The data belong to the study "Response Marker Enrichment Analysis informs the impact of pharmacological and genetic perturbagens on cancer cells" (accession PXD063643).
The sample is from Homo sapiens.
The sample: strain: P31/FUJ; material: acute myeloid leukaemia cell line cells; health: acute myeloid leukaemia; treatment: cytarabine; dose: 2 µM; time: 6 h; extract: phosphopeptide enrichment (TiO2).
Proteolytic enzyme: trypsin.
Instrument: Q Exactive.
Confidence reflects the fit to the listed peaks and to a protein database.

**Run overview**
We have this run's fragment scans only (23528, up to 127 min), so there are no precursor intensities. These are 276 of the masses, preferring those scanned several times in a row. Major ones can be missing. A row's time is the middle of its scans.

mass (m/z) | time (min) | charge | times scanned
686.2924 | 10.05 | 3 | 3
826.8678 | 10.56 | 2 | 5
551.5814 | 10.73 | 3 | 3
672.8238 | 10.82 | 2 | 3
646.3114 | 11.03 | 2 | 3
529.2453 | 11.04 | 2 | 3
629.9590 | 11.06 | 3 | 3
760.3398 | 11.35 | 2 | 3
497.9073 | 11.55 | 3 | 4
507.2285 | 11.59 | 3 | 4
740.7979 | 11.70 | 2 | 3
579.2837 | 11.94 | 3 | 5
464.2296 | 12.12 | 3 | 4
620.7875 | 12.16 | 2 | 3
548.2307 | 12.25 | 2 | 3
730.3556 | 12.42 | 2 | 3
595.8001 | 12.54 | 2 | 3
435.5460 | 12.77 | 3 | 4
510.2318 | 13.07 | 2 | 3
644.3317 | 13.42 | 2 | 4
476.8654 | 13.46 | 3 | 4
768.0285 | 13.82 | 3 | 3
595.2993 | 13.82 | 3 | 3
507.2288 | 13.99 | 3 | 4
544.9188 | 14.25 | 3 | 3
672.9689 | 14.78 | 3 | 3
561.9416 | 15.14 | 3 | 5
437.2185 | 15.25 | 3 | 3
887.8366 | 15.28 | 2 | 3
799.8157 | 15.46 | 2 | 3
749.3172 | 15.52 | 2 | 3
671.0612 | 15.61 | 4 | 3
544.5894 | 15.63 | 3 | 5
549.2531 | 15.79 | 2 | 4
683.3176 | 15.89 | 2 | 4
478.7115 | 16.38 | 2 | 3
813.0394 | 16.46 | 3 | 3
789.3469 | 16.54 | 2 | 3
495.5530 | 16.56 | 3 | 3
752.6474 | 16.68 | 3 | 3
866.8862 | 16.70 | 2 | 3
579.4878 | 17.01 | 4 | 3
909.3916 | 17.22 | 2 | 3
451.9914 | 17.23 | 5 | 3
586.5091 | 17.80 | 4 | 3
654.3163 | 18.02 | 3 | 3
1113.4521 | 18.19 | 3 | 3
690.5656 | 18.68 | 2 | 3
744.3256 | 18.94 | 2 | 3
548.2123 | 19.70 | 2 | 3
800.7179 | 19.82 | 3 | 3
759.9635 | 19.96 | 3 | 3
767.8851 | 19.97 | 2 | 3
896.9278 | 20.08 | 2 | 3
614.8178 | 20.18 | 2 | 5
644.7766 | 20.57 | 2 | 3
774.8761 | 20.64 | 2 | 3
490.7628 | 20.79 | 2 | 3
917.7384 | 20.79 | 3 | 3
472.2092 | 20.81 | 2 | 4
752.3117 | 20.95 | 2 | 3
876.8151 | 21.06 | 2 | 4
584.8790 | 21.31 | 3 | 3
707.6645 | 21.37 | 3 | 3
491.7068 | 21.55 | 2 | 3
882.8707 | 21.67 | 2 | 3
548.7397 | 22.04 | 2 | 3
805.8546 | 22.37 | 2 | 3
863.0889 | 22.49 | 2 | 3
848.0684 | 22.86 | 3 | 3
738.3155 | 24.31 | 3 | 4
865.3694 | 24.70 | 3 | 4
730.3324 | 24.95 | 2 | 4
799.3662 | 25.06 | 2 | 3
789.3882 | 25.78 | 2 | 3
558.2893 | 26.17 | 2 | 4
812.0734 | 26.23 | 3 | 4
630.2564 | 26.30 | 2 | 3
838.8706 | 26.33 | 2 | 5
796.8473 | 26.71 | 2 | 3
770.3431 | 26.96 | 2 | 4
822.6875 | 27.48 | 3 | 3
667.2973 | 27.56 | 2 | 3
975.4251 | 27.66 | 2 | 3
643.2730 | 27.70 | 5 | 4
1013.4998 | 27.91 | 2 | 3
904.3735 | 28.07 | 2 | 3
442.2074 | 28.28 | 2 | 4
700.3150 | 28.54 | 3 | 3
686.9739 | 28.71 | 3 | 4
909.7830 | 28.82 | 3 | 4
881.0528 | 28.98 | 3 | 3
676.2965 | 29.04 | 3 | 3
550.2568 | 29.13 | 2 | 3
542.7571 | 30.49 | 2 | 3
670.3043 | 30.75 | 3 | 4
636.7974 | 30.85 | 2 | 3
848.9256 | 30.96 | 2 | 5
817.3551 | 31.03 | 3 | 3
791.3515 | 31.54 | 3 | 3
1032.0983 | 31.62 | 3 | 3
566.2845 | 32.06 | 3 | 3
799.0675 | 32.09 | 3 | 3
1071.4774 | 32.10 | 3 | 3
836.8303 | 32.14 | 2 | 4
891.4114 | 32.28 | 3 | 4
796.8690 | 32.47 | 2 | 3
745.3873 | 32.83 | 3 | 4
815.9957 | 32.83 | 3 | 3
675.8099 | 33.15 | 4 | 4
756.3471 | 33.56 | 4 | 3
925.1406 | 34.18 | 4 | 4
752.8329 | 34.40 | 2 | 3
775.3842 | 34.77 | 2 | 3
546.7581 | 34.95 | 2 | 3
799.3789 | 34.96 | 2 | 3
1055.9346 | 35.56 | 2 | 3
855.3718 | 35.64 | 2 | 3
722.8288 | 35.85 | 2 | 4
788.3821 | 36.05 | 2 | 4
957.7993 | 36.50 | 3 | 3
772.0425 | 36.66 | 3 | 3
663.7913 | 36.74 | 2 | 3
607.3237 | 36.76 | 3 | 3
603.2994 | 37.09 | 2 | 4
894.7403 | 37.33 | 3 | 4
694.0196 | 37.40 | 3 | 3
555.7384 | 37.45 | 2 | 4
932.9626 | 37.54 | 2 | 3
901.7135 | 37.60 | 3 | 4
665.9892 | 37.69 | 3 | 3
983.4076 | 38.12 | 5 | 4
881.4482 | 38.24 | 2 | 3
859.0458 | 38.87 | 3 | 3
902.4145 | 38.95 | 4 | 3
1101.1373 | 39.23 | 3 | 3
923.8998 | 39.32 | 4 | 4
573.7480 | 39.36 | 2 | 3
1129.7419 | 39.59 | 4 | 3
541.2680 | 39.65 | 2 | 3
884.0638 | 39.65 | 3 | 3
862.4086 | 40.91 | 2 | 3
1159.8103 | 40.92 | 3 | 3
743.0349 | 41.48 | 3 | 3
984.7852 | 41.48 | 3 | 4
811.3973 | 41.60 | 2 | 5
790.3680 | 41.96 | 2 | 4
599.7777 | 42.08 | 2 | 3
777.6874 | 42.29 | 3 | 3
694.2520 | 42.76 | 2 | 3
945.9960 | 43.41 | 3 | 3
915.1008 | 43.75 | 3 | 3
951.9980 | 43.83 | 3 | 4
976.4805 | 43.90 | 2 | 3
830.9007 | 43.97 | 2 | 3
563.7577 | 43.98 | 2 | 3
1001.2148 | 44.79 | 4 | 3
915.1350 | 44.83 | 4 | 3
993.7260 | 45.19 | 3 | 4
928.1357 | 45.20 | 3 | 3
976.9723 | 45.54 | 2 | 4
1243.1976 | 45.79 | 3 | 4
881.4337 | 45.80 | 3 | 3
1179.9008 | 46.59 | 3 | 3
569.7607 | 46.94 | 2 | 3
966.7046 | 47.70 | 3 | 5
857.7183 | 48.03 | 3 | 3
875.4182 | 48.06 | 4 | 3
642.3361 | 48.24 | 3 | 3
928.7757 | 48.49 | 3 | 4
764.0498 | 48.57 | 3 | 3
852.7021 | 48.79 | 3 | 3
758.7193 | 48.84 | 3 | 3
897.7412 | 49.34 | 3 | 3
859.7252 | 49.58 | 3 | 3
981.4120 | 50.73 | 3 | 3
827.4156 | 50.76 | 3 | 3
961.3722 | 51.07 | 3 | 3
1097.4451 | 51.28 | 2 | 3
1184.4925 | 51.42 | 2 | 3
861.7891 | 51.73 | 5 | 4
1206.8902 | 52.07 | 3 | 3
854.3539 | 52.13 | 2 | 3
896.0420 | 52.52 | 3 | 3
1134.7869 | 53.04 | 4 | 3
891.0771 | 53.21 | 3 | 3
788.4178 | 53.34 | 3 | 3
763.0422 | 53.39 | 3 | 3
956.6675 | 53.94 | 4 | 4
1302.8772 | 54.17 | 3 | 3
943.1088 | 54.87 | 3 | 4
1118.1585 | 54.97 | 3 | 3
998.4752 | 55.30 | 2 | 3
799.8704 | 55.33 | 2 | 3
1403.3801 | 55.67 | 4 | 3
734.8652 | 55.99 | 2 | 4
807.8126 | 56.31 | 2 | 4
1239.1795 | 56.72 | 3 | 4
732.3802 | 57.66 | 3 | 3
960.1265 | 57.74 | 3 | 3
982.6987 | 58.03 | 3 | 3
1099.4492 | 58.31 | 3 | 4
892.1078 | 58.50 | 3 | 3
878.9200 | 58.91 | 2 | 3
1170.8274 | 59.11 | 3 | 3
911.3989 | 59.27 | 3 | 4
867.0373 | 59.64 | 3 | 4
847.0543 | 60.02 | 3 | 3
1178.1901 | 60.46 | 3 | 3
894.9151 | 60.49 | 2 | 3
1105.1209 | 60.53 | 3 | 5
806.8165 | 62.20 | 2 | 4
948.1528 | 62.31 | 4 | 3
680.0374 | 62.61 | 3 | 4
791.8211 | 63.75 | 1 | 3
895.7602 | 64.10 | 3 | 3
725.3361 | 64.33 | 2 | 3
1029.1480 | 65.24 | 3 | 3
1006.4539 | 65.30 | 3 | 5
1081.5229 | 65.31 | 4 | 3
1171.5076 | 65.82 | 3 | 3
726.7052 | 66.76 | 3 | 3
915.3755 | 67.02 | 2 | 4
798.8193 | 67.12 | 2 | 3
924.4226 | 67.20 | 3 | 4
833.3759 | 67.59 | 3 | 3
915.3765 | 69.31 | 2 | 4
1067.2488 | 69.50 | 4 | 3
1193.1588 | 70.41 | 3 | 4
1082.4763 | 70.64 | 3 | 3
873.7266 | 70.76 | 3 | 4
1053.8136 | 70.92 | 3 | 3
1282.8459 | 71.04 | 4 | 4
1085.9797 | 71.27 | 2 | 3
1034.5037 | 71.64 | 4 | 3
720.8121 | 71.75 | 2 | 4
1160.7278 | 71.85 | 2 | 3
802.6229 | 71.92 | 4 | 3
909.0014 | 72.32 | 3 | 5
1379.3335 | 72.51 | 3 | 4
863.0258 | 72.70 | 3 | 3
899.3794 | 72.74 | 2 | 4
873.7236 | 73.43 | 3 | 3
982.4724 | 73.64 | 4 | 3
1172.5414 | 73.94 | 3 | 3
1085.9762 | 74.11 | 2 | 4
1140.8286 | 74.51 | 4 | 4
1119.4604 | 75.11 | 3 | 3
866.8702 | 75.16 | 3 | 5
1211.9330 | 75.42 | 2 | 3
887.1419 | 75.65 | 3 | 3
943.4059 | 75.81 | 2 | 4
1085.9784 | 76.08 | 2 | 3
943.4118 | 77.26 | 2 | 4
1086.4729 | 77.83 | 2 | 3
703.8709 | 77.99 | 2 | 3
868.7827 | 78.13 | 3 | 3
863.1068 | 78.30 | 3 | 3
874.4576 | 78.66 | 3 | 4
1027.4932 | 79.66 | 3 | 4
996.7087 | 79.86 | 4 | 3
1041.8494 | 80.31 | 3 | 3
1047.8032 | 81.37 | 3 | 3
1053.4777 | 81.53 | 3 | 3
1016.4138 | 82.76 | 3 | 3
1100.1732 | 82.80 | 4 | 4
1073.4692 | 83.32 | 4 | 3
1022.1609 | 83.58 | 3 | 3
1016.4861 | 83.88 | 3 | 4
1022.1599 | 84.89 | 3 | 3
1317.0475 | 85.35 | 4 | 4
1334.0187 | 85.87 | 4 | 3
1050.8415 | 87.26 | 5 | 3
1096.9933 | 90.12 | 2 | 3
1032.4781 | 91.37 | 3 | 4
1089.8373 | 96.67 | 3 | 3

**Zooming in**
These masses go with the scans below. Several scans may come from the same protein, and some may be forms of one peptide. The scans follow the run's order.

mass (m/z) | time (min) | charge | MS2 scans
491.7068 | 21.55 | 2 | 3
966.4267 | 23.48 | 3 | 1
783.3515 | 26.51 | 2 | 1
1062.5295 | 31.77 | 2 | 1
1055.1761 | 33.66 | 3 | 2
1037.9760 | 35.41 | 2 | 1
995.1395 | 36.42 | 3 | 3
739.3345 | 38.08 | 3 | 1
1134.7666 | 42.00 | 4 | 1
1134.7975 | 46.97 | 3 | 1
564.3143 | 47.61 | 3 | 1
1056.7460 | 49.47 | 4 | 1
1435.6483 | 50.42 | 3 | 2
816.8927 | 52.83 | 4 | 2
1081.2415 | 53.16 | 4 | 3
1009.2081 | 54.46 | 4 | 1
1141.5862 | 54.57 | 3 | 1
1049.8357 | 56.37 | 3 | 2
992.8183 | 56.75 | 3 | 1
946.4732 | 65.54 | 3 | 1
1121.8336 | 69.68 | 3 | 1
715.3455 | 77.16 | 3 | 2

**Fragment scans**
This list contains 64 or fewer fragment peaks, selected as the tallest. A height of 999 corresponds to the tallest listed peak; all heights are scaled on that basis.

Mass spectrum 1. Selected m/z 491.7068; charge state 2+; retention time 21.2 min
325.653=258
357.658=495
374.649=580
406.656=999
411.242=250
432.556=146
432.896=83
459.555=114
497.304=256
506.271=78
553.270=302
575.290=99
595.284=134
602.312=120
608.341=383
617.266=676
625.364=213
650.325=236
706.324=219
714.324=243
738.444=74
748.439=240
Peak assignments: none made
Assignment: not identified

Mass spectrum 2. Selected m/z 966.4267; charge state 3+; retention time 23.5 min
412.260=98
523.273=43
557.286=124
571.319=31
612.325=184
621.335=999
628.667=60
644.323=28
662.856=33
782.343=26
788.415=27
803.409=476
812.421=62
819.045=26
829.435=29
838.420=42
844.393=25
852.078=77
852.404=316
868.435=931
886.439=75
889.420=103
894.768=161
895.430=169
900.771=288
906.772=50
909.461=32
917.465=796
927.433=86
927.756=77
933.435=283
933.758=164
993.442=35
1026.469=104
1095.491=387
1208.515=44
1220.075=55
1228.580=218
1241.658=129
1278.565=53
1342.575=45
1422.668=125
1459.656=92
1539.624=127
Peak assignments:
- 523.273: y5
- 1241.658: y11
- 621.335: y11 2+
- 1422.668: y12
- 852.404: y15 2+
- 1026.469: b9
- 612.325: y11-H2O 2+
- 662.856: y12-H3PO4 2+
- 1095.491: b10-H3PO4
- 933.435: parent-H3PO4 3+
Assignment: MITNSLNHDS[Phospho]PPST[Phospho]PPRRPDTSTSK picked at isotope +1 (confidence 0.55)

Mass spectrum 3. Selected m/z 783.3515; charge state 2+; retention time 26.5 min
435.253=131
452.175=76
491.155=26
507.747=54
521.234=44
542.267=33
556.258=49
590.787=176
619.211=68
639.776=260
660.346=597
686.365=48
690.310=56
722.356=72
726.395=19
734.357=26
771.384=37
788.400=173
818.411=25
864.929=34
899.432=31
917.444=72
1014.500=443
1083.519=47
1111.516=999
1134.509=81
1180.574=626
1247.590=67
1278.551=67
Peak assignments:
- 660.346: y5
- 788.400: y6
- 917.444: y7
- 1014.500: y8
- 507.747: y8 2+
- 1278.551: y10
- 639.776: y10 2+
- 771.384: y6-NH3
- 899.432: y7-H2O
- 1083.519: y9-H3PO4
- 542.267: y9-H3PO4 2+
- 1180.574: y10-H3PO4
- 590.787: y10-H3PO4 2+
- 734.357: parent-H3PO4 2+
- 491.155: internal PS[Phospho]PE
- 619.211: internal PS[Phospho]PEQ
Assignment: TSVPS[Phospho]PEQPQPYR (confidence 0.99)

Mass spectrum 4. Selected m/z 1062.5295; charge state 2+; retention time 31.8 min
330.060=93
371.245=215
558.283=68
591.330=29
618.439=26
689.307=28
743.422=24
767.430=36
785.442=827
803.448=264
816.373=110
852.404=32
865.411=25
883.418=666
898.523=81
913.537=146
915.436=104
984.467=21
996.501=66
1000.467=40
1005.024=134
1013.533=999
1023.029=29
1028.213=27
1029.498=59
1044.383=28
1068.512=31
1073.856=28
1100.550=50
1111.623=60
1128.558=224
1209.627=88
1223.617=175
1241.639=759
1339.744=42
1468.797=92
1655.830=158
Peak assignments:
- 371.245: y3
- 689.307: y5
- 883.418: y7
- 996.501: y8
- 1209.627: y10
- 558.283: b5
- 816.373: b7
- 915.436: b8
- 1029.498: b9
- 1128.558: b10
- 1241.639: b11
- 591.330: y5-H3PO4
- 785.442: y7-H3PO4
- 865.411: y7-H2O
- 898.523: y8-H3PO4
- 1111.623: y10-H3PO4
- 1339.744: y12-H3PO4
- 1468.797: y13-H3PO4
- 1223.617: b11-H2O
- 1655.830: b15-H3PO4
- 1013.533: parent-H3PO4 2+
Assignment: KSNLDEEVNVIPPHT[Phospho]PVR (confidence 0.99)

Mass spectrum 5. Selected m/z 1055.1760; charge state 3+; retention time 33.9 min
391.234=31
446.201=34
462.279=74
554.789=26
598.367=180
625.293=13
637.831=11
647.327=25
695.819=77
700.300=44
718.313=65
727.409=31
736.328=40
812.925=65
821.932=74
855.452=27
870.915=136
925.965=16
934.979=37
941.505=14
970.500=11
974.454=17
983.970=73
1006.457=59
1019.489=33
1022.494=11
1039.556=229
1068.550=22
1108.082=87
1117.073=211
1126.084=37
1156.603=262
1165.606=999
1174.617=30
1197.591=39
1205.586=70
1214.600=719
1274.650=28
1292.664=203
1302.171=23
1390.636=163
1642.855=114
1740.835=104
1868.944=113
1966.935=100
Peak assignments:
- 598.367: y5
- 727.409: y6
- 1039.556: y9
- 1390.636: y12
- 695.819: y12 2+
- 1740.835: y16
- 870.915: y16 2+
- 1966.935: y18
- 983.970: y18 2+
- 1019.489: y19 2+
- 1214.600: y23 2+
- 736.328: b8
- 1197.591: b13
- 554.789: y10-H3PO4 2+
- 1292.664: y12-H3PO4
- 1642.855: y16-H3PO4
- 821.932: y16-H3PO4 2+
- 1868.944: y18-H3PO4
- 934.979: y18-H3PO4 2+
- 970.500: y19-H3PO4 2+
- 1068.550: y21-H3PO4 2+
- 1117.073: y22-H3PO4 2+
- 1165.606: y23-H3PO4 2+
- 1205.586: y23-H2O 2+
- 446.201: b5-H2O
- 718.313: b8-H2O
- 391.234: internal PPPV
Assignment: YGGSVGSQPPPVAPEPGPVPSS[Phospho]PSQEPPTKR (confidence 0.85)

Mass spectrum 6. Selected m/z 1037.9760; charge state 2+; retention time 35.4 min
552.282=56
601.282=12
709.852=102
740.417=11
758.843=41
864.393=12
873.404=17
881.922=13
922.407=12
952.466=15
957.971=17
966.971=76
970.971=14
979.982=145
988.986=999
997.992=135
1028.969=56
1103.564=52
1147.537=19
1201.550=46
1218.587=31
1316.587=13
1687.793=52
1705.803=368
Peak assignments:
- 1201.550: y9
- 601.282: y9 2+
- 1316.587: y10
- 758.843: y12 2+
- 740.417: y6-H3PO4
- 1103.564: y9-H3PO4
- 552.282: y9-H3PO4 2+
- 1218.587: y10-H3PO4
- 709.852: y12-H3PO4 2+
- 881.922: y15-H3PO4 2+
- 922.407: y15-NH3 2+
- 1705.803: b15-H3PO4
- 988.986: parent-H3PO4 2+
- 1028.969: parent-H2O 2+
Assignment: TLQTDSIDSFETQRT[Phospho]PR (confidence 0.65); alternatively TLQTDSIDSFET[Phospho]QRTPR (confidence 0.15); alternatively TLQTDSIDS[Phospho]FETQRTPR (confidence 0.10)

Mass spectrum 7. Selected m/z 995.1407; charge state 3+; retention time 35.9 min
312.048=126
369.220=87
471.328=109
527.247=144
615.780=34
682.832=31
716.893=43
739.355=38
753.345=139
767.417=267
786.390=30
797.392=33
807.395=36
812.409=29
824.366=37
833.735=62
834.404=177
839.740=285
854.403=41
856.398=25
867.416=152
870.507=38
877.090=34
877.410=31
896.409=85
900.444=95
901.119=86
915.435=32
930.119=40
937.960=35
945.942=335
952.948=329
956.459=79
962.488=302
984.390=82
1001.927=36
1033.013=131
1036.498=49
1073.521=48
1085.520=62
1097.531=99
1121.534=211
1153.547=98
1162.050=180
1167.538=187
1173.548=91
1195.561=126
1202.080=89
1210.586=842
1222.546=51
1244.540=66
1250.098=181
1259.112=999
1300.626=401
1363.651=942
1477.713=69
Peak assignments:
- 870.507: y7
- 716.893: y12 2+
- 767.417: y13 2+
- 1033.013: y18 2+
- 1097.531: y19 2+
- 1162.050: y20 2+
- 1210.586: y21 2+
- 1259.112: y22 2+
- 1153.547: y20-NH3 2+
- 1202.080: y21-NH3 2+
- 1250.098: y22-H2O 2+
- 1300.626: y23-H3PO4 2+
- 1036.498: b10-H3PO4
- 962.488: parent-H3PO4 3+
Assignment: VSVT[Phospho]PPEESQNSDTPPRPDRLPLDEK (confidence 0.90)

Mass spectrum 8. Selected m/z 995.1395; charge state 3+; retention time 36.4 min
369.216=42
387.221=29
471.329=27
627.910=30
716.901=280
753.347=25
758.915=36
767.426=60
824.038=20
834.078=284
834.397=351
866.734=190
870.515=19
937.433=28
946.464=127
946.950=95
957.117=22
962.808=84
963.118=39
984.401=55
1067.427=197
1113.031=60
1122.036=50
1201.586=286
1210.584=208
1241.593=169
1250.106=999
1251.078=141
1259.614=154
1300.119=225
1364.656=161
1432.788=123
Peak assignments:
- 870.515: y7
- 1432.788: y12
- 716.901: y12 2+
- 767.426: y13 2+
- 387.221: b4
- 758.915: y13-NH3 2+
- 1201.586: y21-H3PO4 2+
- 1250.106: y22-H3PO4 2+
- 369.216: b4-H2O
Assignment: VSVTPPEESQNS[Phospho]DTPPRPDRLPLDEK (confidence 0.30); alternatively VSVTPPEES[Phospho]QNSDTPPRPDRLPLDEK (confidence 0.25)

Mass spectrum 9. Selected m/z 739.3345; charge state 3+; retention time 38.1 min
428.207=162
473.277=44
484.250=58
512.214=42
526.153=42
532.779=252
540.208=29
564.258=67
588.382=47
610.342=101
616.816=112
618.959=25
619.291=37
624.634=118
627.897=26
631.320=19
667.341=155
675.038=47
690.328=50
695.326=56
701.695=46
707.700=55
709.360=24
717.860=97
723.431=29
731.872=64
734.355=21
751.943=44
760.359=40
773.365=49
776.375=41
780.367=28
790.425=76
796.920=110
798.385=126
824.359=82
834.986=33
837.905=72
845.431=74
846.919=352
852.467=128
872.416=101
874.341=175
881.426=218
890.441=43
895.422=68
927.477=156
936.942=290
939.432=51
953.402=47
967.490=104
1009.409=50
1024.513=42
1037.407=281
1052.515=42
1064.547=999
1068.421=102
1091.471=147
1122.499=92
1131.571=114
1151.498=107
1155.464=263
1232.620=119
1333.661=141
Peak assignments:
- 588.382: y5
- 790.425: y7
- 927.477: y8
- 1131.571: y10
- 1232.620: y11
- 616.816: y11 2+
- 1333.661: y12
- 667.341: y12 2+
- 798.385: y14 2+
- 846.919: y15 2+
- 731.872: y13-H2O 2+
- 837.905: y15-H2O 2+
- 881.426: y16-H3PO4 2+
Assignment: DLQS[Phospho]PDFTTGFHSDKIEAK (confidence 0.99)

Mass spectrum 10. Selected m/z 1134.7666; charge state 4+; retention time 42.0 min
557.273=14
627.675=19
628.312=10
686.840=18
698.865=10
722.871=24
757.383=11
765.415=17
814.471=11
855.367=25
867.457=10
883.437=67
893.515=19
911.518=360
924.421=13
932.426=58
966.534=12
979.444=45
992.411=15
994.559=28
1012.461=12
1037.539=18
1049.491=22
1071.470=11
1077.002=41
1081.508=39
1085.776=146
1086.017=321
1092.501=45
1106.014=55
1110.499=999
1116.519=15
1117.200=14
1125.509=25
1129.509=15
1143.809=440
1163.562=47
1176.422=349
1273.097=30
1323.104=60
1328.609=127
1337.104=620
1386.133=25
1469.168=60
Peak assignments:
- 814.471: y7
- 911.518: y8
- 1163.562: y10
- 932.426: y16 2+
- 1125.509: y19 2+
- 1328.609: y35 3+
- 867.457: b8
- 966.534: b9
- 1337.104: b24 2+
- 893.515: y8-H2O
- 994.559: y9-H3PO4
- 883.437: y16-H3PO4 2+
- 1116.519: y19-H2O 2+
Assignment: AVRPEVNTVASSDEVC[Carbamidomethyl]DGDREKEEPPS[Phospho]PIEAT[Phospho]PPQSLLEK (confidence 0.60)

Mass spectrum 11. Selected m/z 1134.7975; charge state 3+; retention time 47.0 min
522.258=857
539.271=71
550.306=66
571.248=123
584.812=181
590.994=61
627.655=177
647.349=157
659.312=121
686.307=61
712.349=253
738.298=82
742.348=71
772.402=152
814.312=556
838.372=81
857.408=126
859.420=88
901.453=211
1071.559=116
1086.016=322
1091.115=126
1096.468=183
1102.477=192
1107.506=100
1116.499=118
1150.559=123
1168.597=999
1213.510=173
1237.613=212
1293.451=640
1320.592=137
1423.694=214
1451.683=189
Peak assignments:
- 522.258: y4
- 659.312: y5
- 772.402: y6
- 901.453: y7
- 1071.559: y9
- 1168.597: y10
- 584.812: y10 2+
- 1237.613: y11-H3PO4
- 1423.694: y12-H3PO4
- 712.349: y12-H3PO4 2+
- 814.312: b7-H3PO4
- 1213.510: b11-H3PO4
- 1293.451: b11-H2O
- 647.349: internal PGLELH
Assignment: C[Carbamidomethyl]DDS[Phospho]PRTPSNTPSAEADWS[Phospho]PGLELHPDYK (confidence 0.45); alternatively C[Carbamidomethyl]DDSPRT[Phospho]PSNTPSAEADWS[Phospho]PGLELHPDYK (confidence 0.35)

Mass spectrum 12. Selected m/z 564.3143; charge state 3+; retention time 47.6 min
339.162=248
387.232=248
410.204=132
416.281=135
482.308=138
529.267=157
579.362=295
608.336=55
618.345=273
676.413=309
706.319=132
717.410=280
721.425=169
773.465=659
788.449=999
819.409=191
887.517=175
Peak assignments:
- 482.308: y4
- 579.362: y5
- 676.413: y6
- 773.465: y7
- 387.232: y7 2+
- 706.319: b6
- 819.409: b7
- 410.204: b7 2+
- 608.336: b6-H3PO4
- 721.425: b7-H3PO4
Assignment: KT[Phospho]PELGIVPPPPIPR (confidence 0.90)

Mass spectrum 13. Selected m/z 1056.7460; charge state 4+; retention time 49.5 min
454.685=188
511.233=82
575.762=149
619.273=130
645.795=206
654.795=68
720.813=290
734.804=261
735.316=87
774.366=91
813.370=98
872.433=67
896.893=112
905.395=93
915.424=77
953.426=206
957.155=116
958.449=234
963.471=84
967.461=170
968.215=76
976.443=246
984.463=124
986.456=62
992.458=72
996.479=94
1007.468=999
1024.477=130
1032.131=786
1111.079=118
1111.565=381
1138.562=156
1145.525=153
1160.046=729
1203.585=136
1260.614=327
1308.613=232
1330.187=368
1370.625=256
Peak assignments:
- 1160.046: y20 2+
- 996.479: y26 3+
- 511.233: b9 2+
- 575.762: b10 2+
- 619.273: b11 2+
- 654.795: b12 2+
- 734.804: b13 2+
- 896.893: b16 2+
- 953.426: b17 2+
- 645.795: b12-H2O 2+
Assignment: DREGPTDHLESAC[Carbamidomethyl]PLNLPLQNNHTAADMY[Phospho]LSPVRSPK (confidence 0.40); alternatively DREGPTDHLESAC[Carbamidomethyl]PLNLPLQNNHTAADMYLSPVRS[Phospho]PK (confidence 0.10); alternatively DREGPTDHLESAC[Carbamidomethyl]PLNLPLQNNHTAADMYLS[Phospho]PVRSPK (confidence 0.05)

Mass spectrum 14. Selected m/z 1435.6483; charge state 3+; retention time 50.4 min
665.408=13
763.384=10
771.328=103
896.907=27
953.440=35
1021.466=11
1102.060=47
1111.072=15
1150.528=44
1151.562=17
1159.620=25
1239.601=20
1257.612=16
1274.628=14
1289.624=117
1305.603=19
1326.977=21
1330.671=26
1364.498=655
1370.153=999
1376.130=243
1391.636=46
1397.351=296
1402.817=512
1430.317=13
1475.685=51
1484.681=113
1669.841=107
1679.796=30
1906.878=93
Peak assignments:
- 763.384: y6
- 1370.153: y23 2+
- 771.328: b7
- 1021.466: b9
- 1150.528: b10
- 896.907: b16 2+
- 953.440: b17 2+
- 665.408: y6-H3PO4
- 1239.601: y10-H3PO4
- 1475.685: b27-NH3 2+
Assignment: DREGPTDHLESAC[Carbamidomethyl]PLNLPLQNNHTAADMYLS[Phospho]PVRS[Phospho]PK picked at isotope +1 (confidence 0.15); alternatively DREGPTDHLESAC[Carbamidomethyl]PLNLPLQN[Deamidated]NHT[Phospho]AADMYLSPVRS[Phospho]PK (confidence 0.10); alternatively DREGPTDHLESAC[Carbamidomethyl]PLNLPLQNNHT[Phospho]AADMYLSPVRS[Phospho]PK picked at isotope +1 (confidence 0.10); alternatively DREGPTDHLESAC[Carbamidomethyl]PLNLPLQNN[Deamidated]HT[Phospho]AADMYLSPVRS[Phospho]PK (confidence 0.10)

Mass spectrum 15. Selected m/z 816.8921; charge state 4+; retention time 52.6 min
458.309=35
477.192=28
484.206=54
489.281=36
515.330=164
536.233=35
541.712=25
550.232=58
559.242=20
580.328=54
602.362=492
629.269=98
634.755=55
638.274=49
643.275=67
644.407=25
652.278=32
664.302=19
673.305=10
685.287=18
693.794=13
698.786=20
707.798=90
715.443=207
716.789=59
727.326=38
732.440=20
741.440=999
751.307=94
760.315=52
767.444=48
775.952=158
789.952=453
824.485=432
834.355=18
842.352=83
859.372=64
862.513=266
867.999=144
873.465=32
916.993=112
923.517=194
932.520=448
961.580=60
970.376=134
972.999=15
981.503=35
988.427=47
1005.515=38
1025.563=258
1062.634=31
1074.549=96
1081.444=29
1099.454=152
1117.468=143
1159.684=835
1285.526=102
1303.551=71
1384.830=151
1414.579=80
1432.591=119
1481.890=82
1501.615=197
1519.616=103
Peak assignments:
- 458.309: y4
- 515.330: y5
- 602.362: y6
- 715.443: y7
- 862.513: y8
- 961.580: y9
- 1062.634: y10
- 1159.684: y11
- 1384.830: y13
- 1481.890: y14
- 741.440: y14 2+
- 873.465: y16 2+
- 916.993: y17 2+
- 981.503: y18 2+
- 1074.549: y19 2+
- 988.427: b8
- 1117.468: b9
- 559.242: b9 2+
- 1303.551: b10
- 652.278: b10 2+
- 1432.591: b11
- 716.789: b11 2+
- 1519.616: b12
- 760.315: b12 2+
- 732.440: y14-H2O 2+
- 775.952: y15-H3PO4 2+
- 824.485: y16-H3PO4 2+
- 867.999: y17-H3PO4 2+
- 932.520: y18-H3PO4 2+
- 972.999: y18-NH3 2+
- 1025.563: y19-H3PO4 2+
- 484.206: b4-H2O
- 727.326: b6-H2O
- 842.352: b7-H2O
- 1099.454: b9-H2O
- 550.232: b9-H2O 2+
- 1285.526: b10-H2O
- 643.275: b10-H2O 2+
- 1414.579: b11-H2O
- 707.798: b11-H2O 2+
- 1501.615: b12-H2O
- 751.307: b12-H2O 2+
Assignment: EEKDKDDQEWESPS[Phospho]PPKPTVFISGVIAR (confidence 0.99)

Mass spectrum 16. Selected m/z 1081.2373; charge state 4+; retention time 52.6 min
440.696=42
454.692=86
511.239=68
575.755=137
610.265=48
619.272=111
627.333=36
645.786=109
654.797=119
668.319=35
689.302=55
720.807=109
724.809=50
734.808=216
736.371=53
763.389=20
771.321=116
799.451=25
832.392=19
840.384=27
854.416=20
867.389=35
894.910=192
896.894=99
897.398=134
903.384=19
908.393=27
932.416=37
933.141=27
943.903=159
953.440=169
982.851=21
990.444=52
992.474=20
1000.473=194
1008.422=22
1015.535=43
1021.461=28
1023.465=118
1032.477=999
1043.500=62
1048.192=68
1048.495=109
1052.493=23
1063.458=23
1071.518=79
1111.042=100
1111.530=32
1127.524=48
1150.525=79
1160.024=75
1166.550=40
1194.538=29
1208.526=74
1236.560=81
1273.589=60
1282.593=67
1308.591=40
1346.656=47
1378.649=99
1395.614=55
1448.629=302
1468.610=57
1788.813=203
Peak assignments:
- 763.389: y6
- 1273.589: y10
- 1208.526: y20 2+
- 1378.649: y23 2+
- 771.321: b7
- 908.393: b8
- 454.692: b8 2+
- 1021.461: b9
- 511.239: b9 2+
- 1150.525: b10
- 575.755: b10 2+
- 619.272: b11 2+
- 1308.591: b12
- 654.797: b12 2+
- 1468.610: b13
- 734.808: b13 2+
- 896.894: b16 2+
- 953.440: b17 2+
- 668.319: b18 3+
- 832.392: y7-H2O
- 990.444: y17-H3PO4 2+
- 610.265: b11-H2O 2+
- 645.786: b12-H2O 2+
- 897.398: b16 2+ M+1
Assignment: DREGPTDHLESAC[Carbamidomethyl]PLNLPLQN[Deamidated]NHT[Phospho]AADM[Oxidation]YLSPVRS[Phospho]PK picked at isotope +1 (confidence 0.30); alternatively DREGPTDHLESAC[Carbamidomethyl]PLNLPLQNN[Deamidated]HT[Phospho]AADM[Oxidation]YLSPVRS[Phospho]PK picked at isotope +1 (confidence 0.30); alternatively DREGPTDHLESAC[Carbamidomethyl]PLNLPLQNNHT[Phospho]AADM[Oxidation]YLSPVRS[Phospho]PK picked at isotope +2 (confidence 0.25)

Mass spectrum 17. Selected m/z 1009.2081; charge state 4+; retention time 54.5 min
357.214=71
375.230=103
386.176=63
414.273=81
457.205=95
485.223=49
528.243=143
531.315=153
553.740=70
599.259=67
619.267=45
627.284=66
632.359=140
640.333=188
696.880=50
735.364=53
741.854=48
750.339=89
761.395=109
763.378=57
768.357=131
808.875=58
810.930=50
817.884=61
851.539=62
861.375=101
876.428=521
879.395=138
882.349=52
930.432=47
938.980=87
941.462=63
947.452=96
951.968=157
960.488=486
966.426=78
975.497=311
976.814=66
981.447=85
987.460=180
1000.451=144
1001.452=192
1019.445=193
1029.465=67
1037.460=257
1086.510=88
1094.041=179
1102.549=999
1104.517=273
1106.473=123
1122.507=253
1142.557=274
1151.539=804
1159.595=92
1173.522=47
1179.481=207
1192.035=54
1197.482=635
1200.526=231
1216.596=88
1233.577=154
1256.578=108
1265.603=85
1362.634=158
Peak assignments:
- 763.378: y6
- 1200.526: y20 2+
- 750.339: b7
- 879.395: b8
- 966.426: b9
- 1037.460: b10
- 1197.482: b11
- 817.884: b15 2+
- 1151.539: y20-H3PO4 2+
- 1192.035: y20-NH3 2+
- 861.375: b8-H2O
- 1019.445: b10-H2O
- 1179.481: b11-H2O
- 808.875: b15-H2O 2+
Assignment: EGPTDHLESAC[Carbamidomethyl]PLNLPLQNN[Deamidated]HTAADMY[Phospho]LSPVRS[Phospho]PK (confidence 0.25); alternatively EGPTDHLESAC[Carbamidomethyl]PLNLPLQN[Deamidated]NHTAADMY[Phospho]LSPVRS[Phospho]PK (confidence 0.20); alternatively EGPTDHLESAC[Carbamidomethyl]PLNLPLQ[Deamidated]NNHTAADMY[Phospho]LSPVRS[Phospho]PK (confidence 0.05)

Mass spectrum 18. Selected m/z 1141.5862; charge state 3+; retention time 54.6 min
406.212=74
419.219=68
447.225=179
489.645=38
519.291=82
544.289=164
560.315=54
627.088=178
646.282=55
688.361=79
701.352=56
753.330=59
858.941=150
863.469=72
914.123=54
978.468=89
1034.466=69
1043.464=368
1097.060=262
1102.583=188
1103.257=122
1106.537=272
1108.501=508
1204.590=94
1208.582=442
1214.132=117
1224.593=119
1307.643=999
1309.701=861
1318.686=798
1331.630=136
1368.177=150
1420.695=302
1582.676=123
Peak assignments:
- 406.212: y4
- 519.291: y5
- 863.469: y8
- 978.468: y9
- 1208.582: y11
- 1307.643: y12
- 858.941: y16 2+
- 1106.537: y20 2+
- 447.225: b4
- 560.315: b5
- 688.361: b6
- 1318.686: y25-H3PO4 2+
- 1214.132: b22-NH3 2+
Assignment: LDAFLQPLSKPLSS[Phospho]QPQAIVTEDKTDISSGR picked at isotope +1 (confidence 0.40); alternatively LDAFLQPLSKPLS[Phospho]SQPQAIVTEDKTDISSGR picked at isotope +1 (confidence 0.30); alternatively LDAFLQPLS[Phospho]KPLSSQPQAIVTEDKTDISSGR picked at isotope +1 (confidence 0.15)

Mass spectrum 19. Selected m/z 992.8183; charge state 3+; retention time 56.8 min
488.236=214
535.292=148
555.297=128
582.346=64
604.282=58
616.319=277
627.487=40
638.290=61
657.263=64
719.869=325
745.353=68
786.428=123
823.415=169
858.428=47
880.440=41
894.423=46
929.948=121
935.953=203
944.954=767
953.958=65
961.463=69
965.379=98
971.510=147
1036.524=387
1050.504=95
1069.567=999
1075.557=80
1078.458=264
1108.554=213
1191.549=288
Peak assignments:
- 488.236: y4
- 616.319: y5
- 786.428: y7
- 1069.567: y9
- 535.292: y9 2+
- 965.379: b8
- 1078.458: b9
- 1191.549: b10
- 657.263: b6-H3PO4
Assignment: FHDTSS[Phospho]PLLISGTSAAELPWAVKPEDK (confidence 0.65); alternatively FHDTS[Phospho]SPLLISGTSAAELPWAVKPEDK (confidence 0.15); alternatively FHDT[Phospho]SSPLLISGTSAAELPWAVKPEDK (confidence 0.05)

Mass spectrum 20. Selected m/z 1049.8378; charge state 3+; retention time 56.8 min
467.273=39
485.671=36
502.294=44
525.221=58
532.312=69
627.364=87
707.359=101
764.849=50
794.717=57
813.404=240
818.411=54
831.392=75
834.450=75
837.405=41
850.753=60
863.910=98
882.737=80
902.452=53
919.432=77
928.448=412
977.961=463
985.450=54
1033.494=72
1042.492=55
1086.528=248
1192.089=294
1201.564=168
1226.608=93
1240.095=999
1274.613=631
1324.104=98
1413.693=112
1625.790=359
Peak assignments:
- 834.450: y7
- 1086.528: y9
- 1201.564: y10
- 1413.693: y12
- 707.359: y12 2+
- 1625.790: y14
- 813.404: y14 2+
- 863.910: y15 2+
- 928.448: y16 2+
- 977.961: y17 2+
- 502.294: b5
- 919.432: y16-H2O 2+
- 1033.494: y18-NH3 2+
- 1274.613: b12-H2O
Assignment: TVSLTPS[Phospho]PTTQVETPDLVDHDNTSPLFR (confidence 0.65); alternatively TVSLTPSPT[Phospho]TQVETPDLVDHDNTSPLFR (confidence 0.10); alternatively TVSLTPSPTT[Phospho]QVETPDLVDHDNTSPLFR (confidence 0.10)

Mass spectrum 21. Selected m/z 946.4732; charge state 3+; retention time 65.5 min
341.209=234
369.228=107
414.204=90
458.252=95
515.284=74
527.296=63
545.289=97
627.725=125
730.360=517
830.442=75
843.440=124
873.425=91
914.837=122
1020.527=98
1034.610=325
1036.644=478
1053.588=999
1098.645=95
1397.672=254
Peak assignments:
- 458.252: y3
- 545.289: y4
- 730.360: y6
- 843.440: y7
- 1053.588: y9
- 527.296: y9 2+
- 1397.672: y12
Assignment: LHYTPPLQS[Phospho]PIIDNDPLLGQSPWR (confidence 0.45); alternatively LHYT[Phospho]PPLQSPIIDNDPLLGQSPWR (confidence 0.35); alternatively LHY[Phospho]TPPLQSPIIDNDPLLGQSPWR (confidence 0.10)

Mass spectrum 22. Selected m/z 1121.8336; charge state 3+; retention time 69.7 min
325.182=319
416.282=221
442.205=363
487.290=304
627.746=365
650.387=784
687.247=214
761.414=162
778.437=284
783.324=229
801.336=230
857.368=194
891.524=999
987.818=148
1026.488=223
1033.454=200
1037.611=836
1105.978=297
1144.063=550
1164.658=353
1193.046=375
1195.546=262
Peak assignments:
- 416.282: y4
- 650.387: y6
- 778.437: y7
- 891.524: y8
- 1164.658: y11
- 761.414: y7-NH3
- 487.290: y9-NH3 2+
- 325.182: b4-H3PO4
- 1195.546: b12-H3PO4
- 687.247: internal PETDED
Assignment: LGAT[Phospho]PETDEDLAWDSDNDSSSSVLQYAGVLK (confidence 0.40); alternatively LGATPET[Phospho]DEDLAWDSDNDSSSSVLQYAGVLK (confidence 0.05)

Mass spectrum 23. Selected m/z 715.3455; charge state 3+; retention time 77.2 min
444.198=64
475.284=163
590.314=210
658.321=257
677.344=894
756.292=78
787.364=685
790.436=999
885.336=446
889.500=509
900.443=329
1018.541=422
Peak assignments:
- 475.284: y4
- 590.314: y5
- 677.344: y6
- 790.436: y7
- 889.500: y8
- 1018.541: y9
- 756.292: b6
- 885.336: b7
- 658.321: b6-H3PO4
- 787.364: b7-H3PO4
- 900.443: b8-H3PO4
Assignment: VFQT[Phospho]EAELQEVISDLQSK (confidence 0.99)

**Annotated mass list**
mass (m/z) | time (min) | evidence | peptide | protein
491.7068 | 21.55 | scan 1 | unassigned | -
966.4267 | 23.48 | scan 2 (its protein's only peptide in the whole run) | MITNSLNHDS[Phospho]PPST[Phospho]PPRRPDTSTSK picked at isotope +1 (uncertain) | C19orf47, if the peptide is right (rests on one peptide)
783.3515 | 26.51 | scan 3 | TSVPS[Phospho]PEQPQPYR | DENND1A
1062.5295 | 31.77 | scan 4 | KSNLDEEVNVIPPHT[Phospho]PVR | RB1
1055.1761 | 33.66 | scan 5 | YGGSVGSQPPPVAPEPGPVPSS[Phospho]PSQEPPTKR | UBXN1
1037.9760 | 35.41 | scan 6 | TLQTDSIDSFETQRT[Phospho]PR (site uncertain) | RB1
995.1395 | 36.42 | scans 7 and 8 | VSVT[Phospho]PPEESQNSDTPPRPDRLPLDEK | PTPN12
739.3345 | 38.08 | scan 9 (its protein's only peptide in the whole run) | DLQS[Phospho]PDFTTGFHSDKIEAK | IBTK (rests on one peptide)
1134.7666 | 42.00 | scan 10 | AVRPEVNTVASSDEVC[Carbamidomethyl]DGDREKEEPPS[Phospho]PIEAT[Phospho]PPQSLLEK (uncertain) | PHF2, if the peptide is right
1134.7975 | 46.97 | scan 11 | C[Carbamidomethyl]DDS[Phospho]PRTPSNTPSAEADWS[Phospho]PGLELHPDYK (only a guess) | SAMHD1, if the peptide is right
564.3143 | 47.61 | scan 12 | KT[Phospho]PELGIVPPPPIPR | DENND1A
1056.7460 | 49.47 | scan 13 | DREGPTDHLESAC[Carbamidomethyl]PLNLPLQNNHTAADMY[Phospho]LSPVRSPK (only a guess) | RB1, if the peptide is right
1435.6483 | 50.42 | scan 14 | DREGPTDHLESAC[Carbamidomethyl]PLNLPLQNNHTAADMYLS[Phospho]PVRS[Phospho]PK picked at isotope +1 (only a guess) | RB1, if the peptide is right
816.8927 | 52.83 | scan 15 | EEKDKDDQEWESPS[Phospho]PPKPTVFISGVIAR | DAP
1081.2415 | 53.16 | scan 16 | DREGPTDHLESAC[Carbamidomethyl]PLNLPLQN[Deamidated]NHT[Phospho]AADM[Oxidation]YLSPVRS[Phospho]PK picked at isotope +1 (only a guess) | RB1, if the peptide is right
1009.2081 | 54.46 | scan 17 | EGPTDHLESAC[Carbamidomethyl]PLNLPLQNN[Deamidated]HTAADMY[Phospho]LSPVRS[Phospho]PK (only a guess) | RB1, if the peptide is right
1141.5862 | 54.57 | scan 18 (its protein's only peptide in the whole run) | LDAFLQPLSKPLSS[Phospho]QPQAIVTEDKTDISSGR picked at isotope +1 (site uncertain) | MLH1 (rests on one peptide)
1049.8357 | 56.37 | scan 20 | TVSLTPS[Phospho]PTTQVETPDLVDHDNTSPLFR (uncertain) | PTPN12, if the peptide is right
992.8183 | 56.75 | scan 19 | FHDTSS[Phospho]PLLISGTSAAELPWAVKPEDK (site uncertain) | EPS15
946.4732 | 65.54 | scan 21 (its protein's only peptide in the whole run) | LHYTPPLQS[Phospho]PIIDNDPLLGQSPWR (site uncertain) | LIN9 (rests on one peptide)
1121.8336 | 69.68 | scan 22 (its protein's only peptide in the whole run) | LGAT[Phospho]PETDEDLAWDSDNDSSSSVLQYAGVLK (only a guess) | C19orf47, if the peptide is right (rests on one peptide)
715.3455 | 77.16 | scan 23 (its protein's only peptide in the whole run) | VFQT[Phospho]EAELQEVISDLQSK | RAD50 (rests on one peptide)

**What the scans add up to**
- Scans 3 and 12: 2 peptides of DENN domain-containing protein 1A (DENND1A, Q8TEH3). These scans cover residues 519-531 and 706-720 of its 1009 residues.
- Scans 4 and 6: 2 peptides of Retinoblastoma-associated protein (RB1, P06400). These scans cover residues 342-376 of its 928 residues. Scans 13, 14, 16 and 17 may belong here too.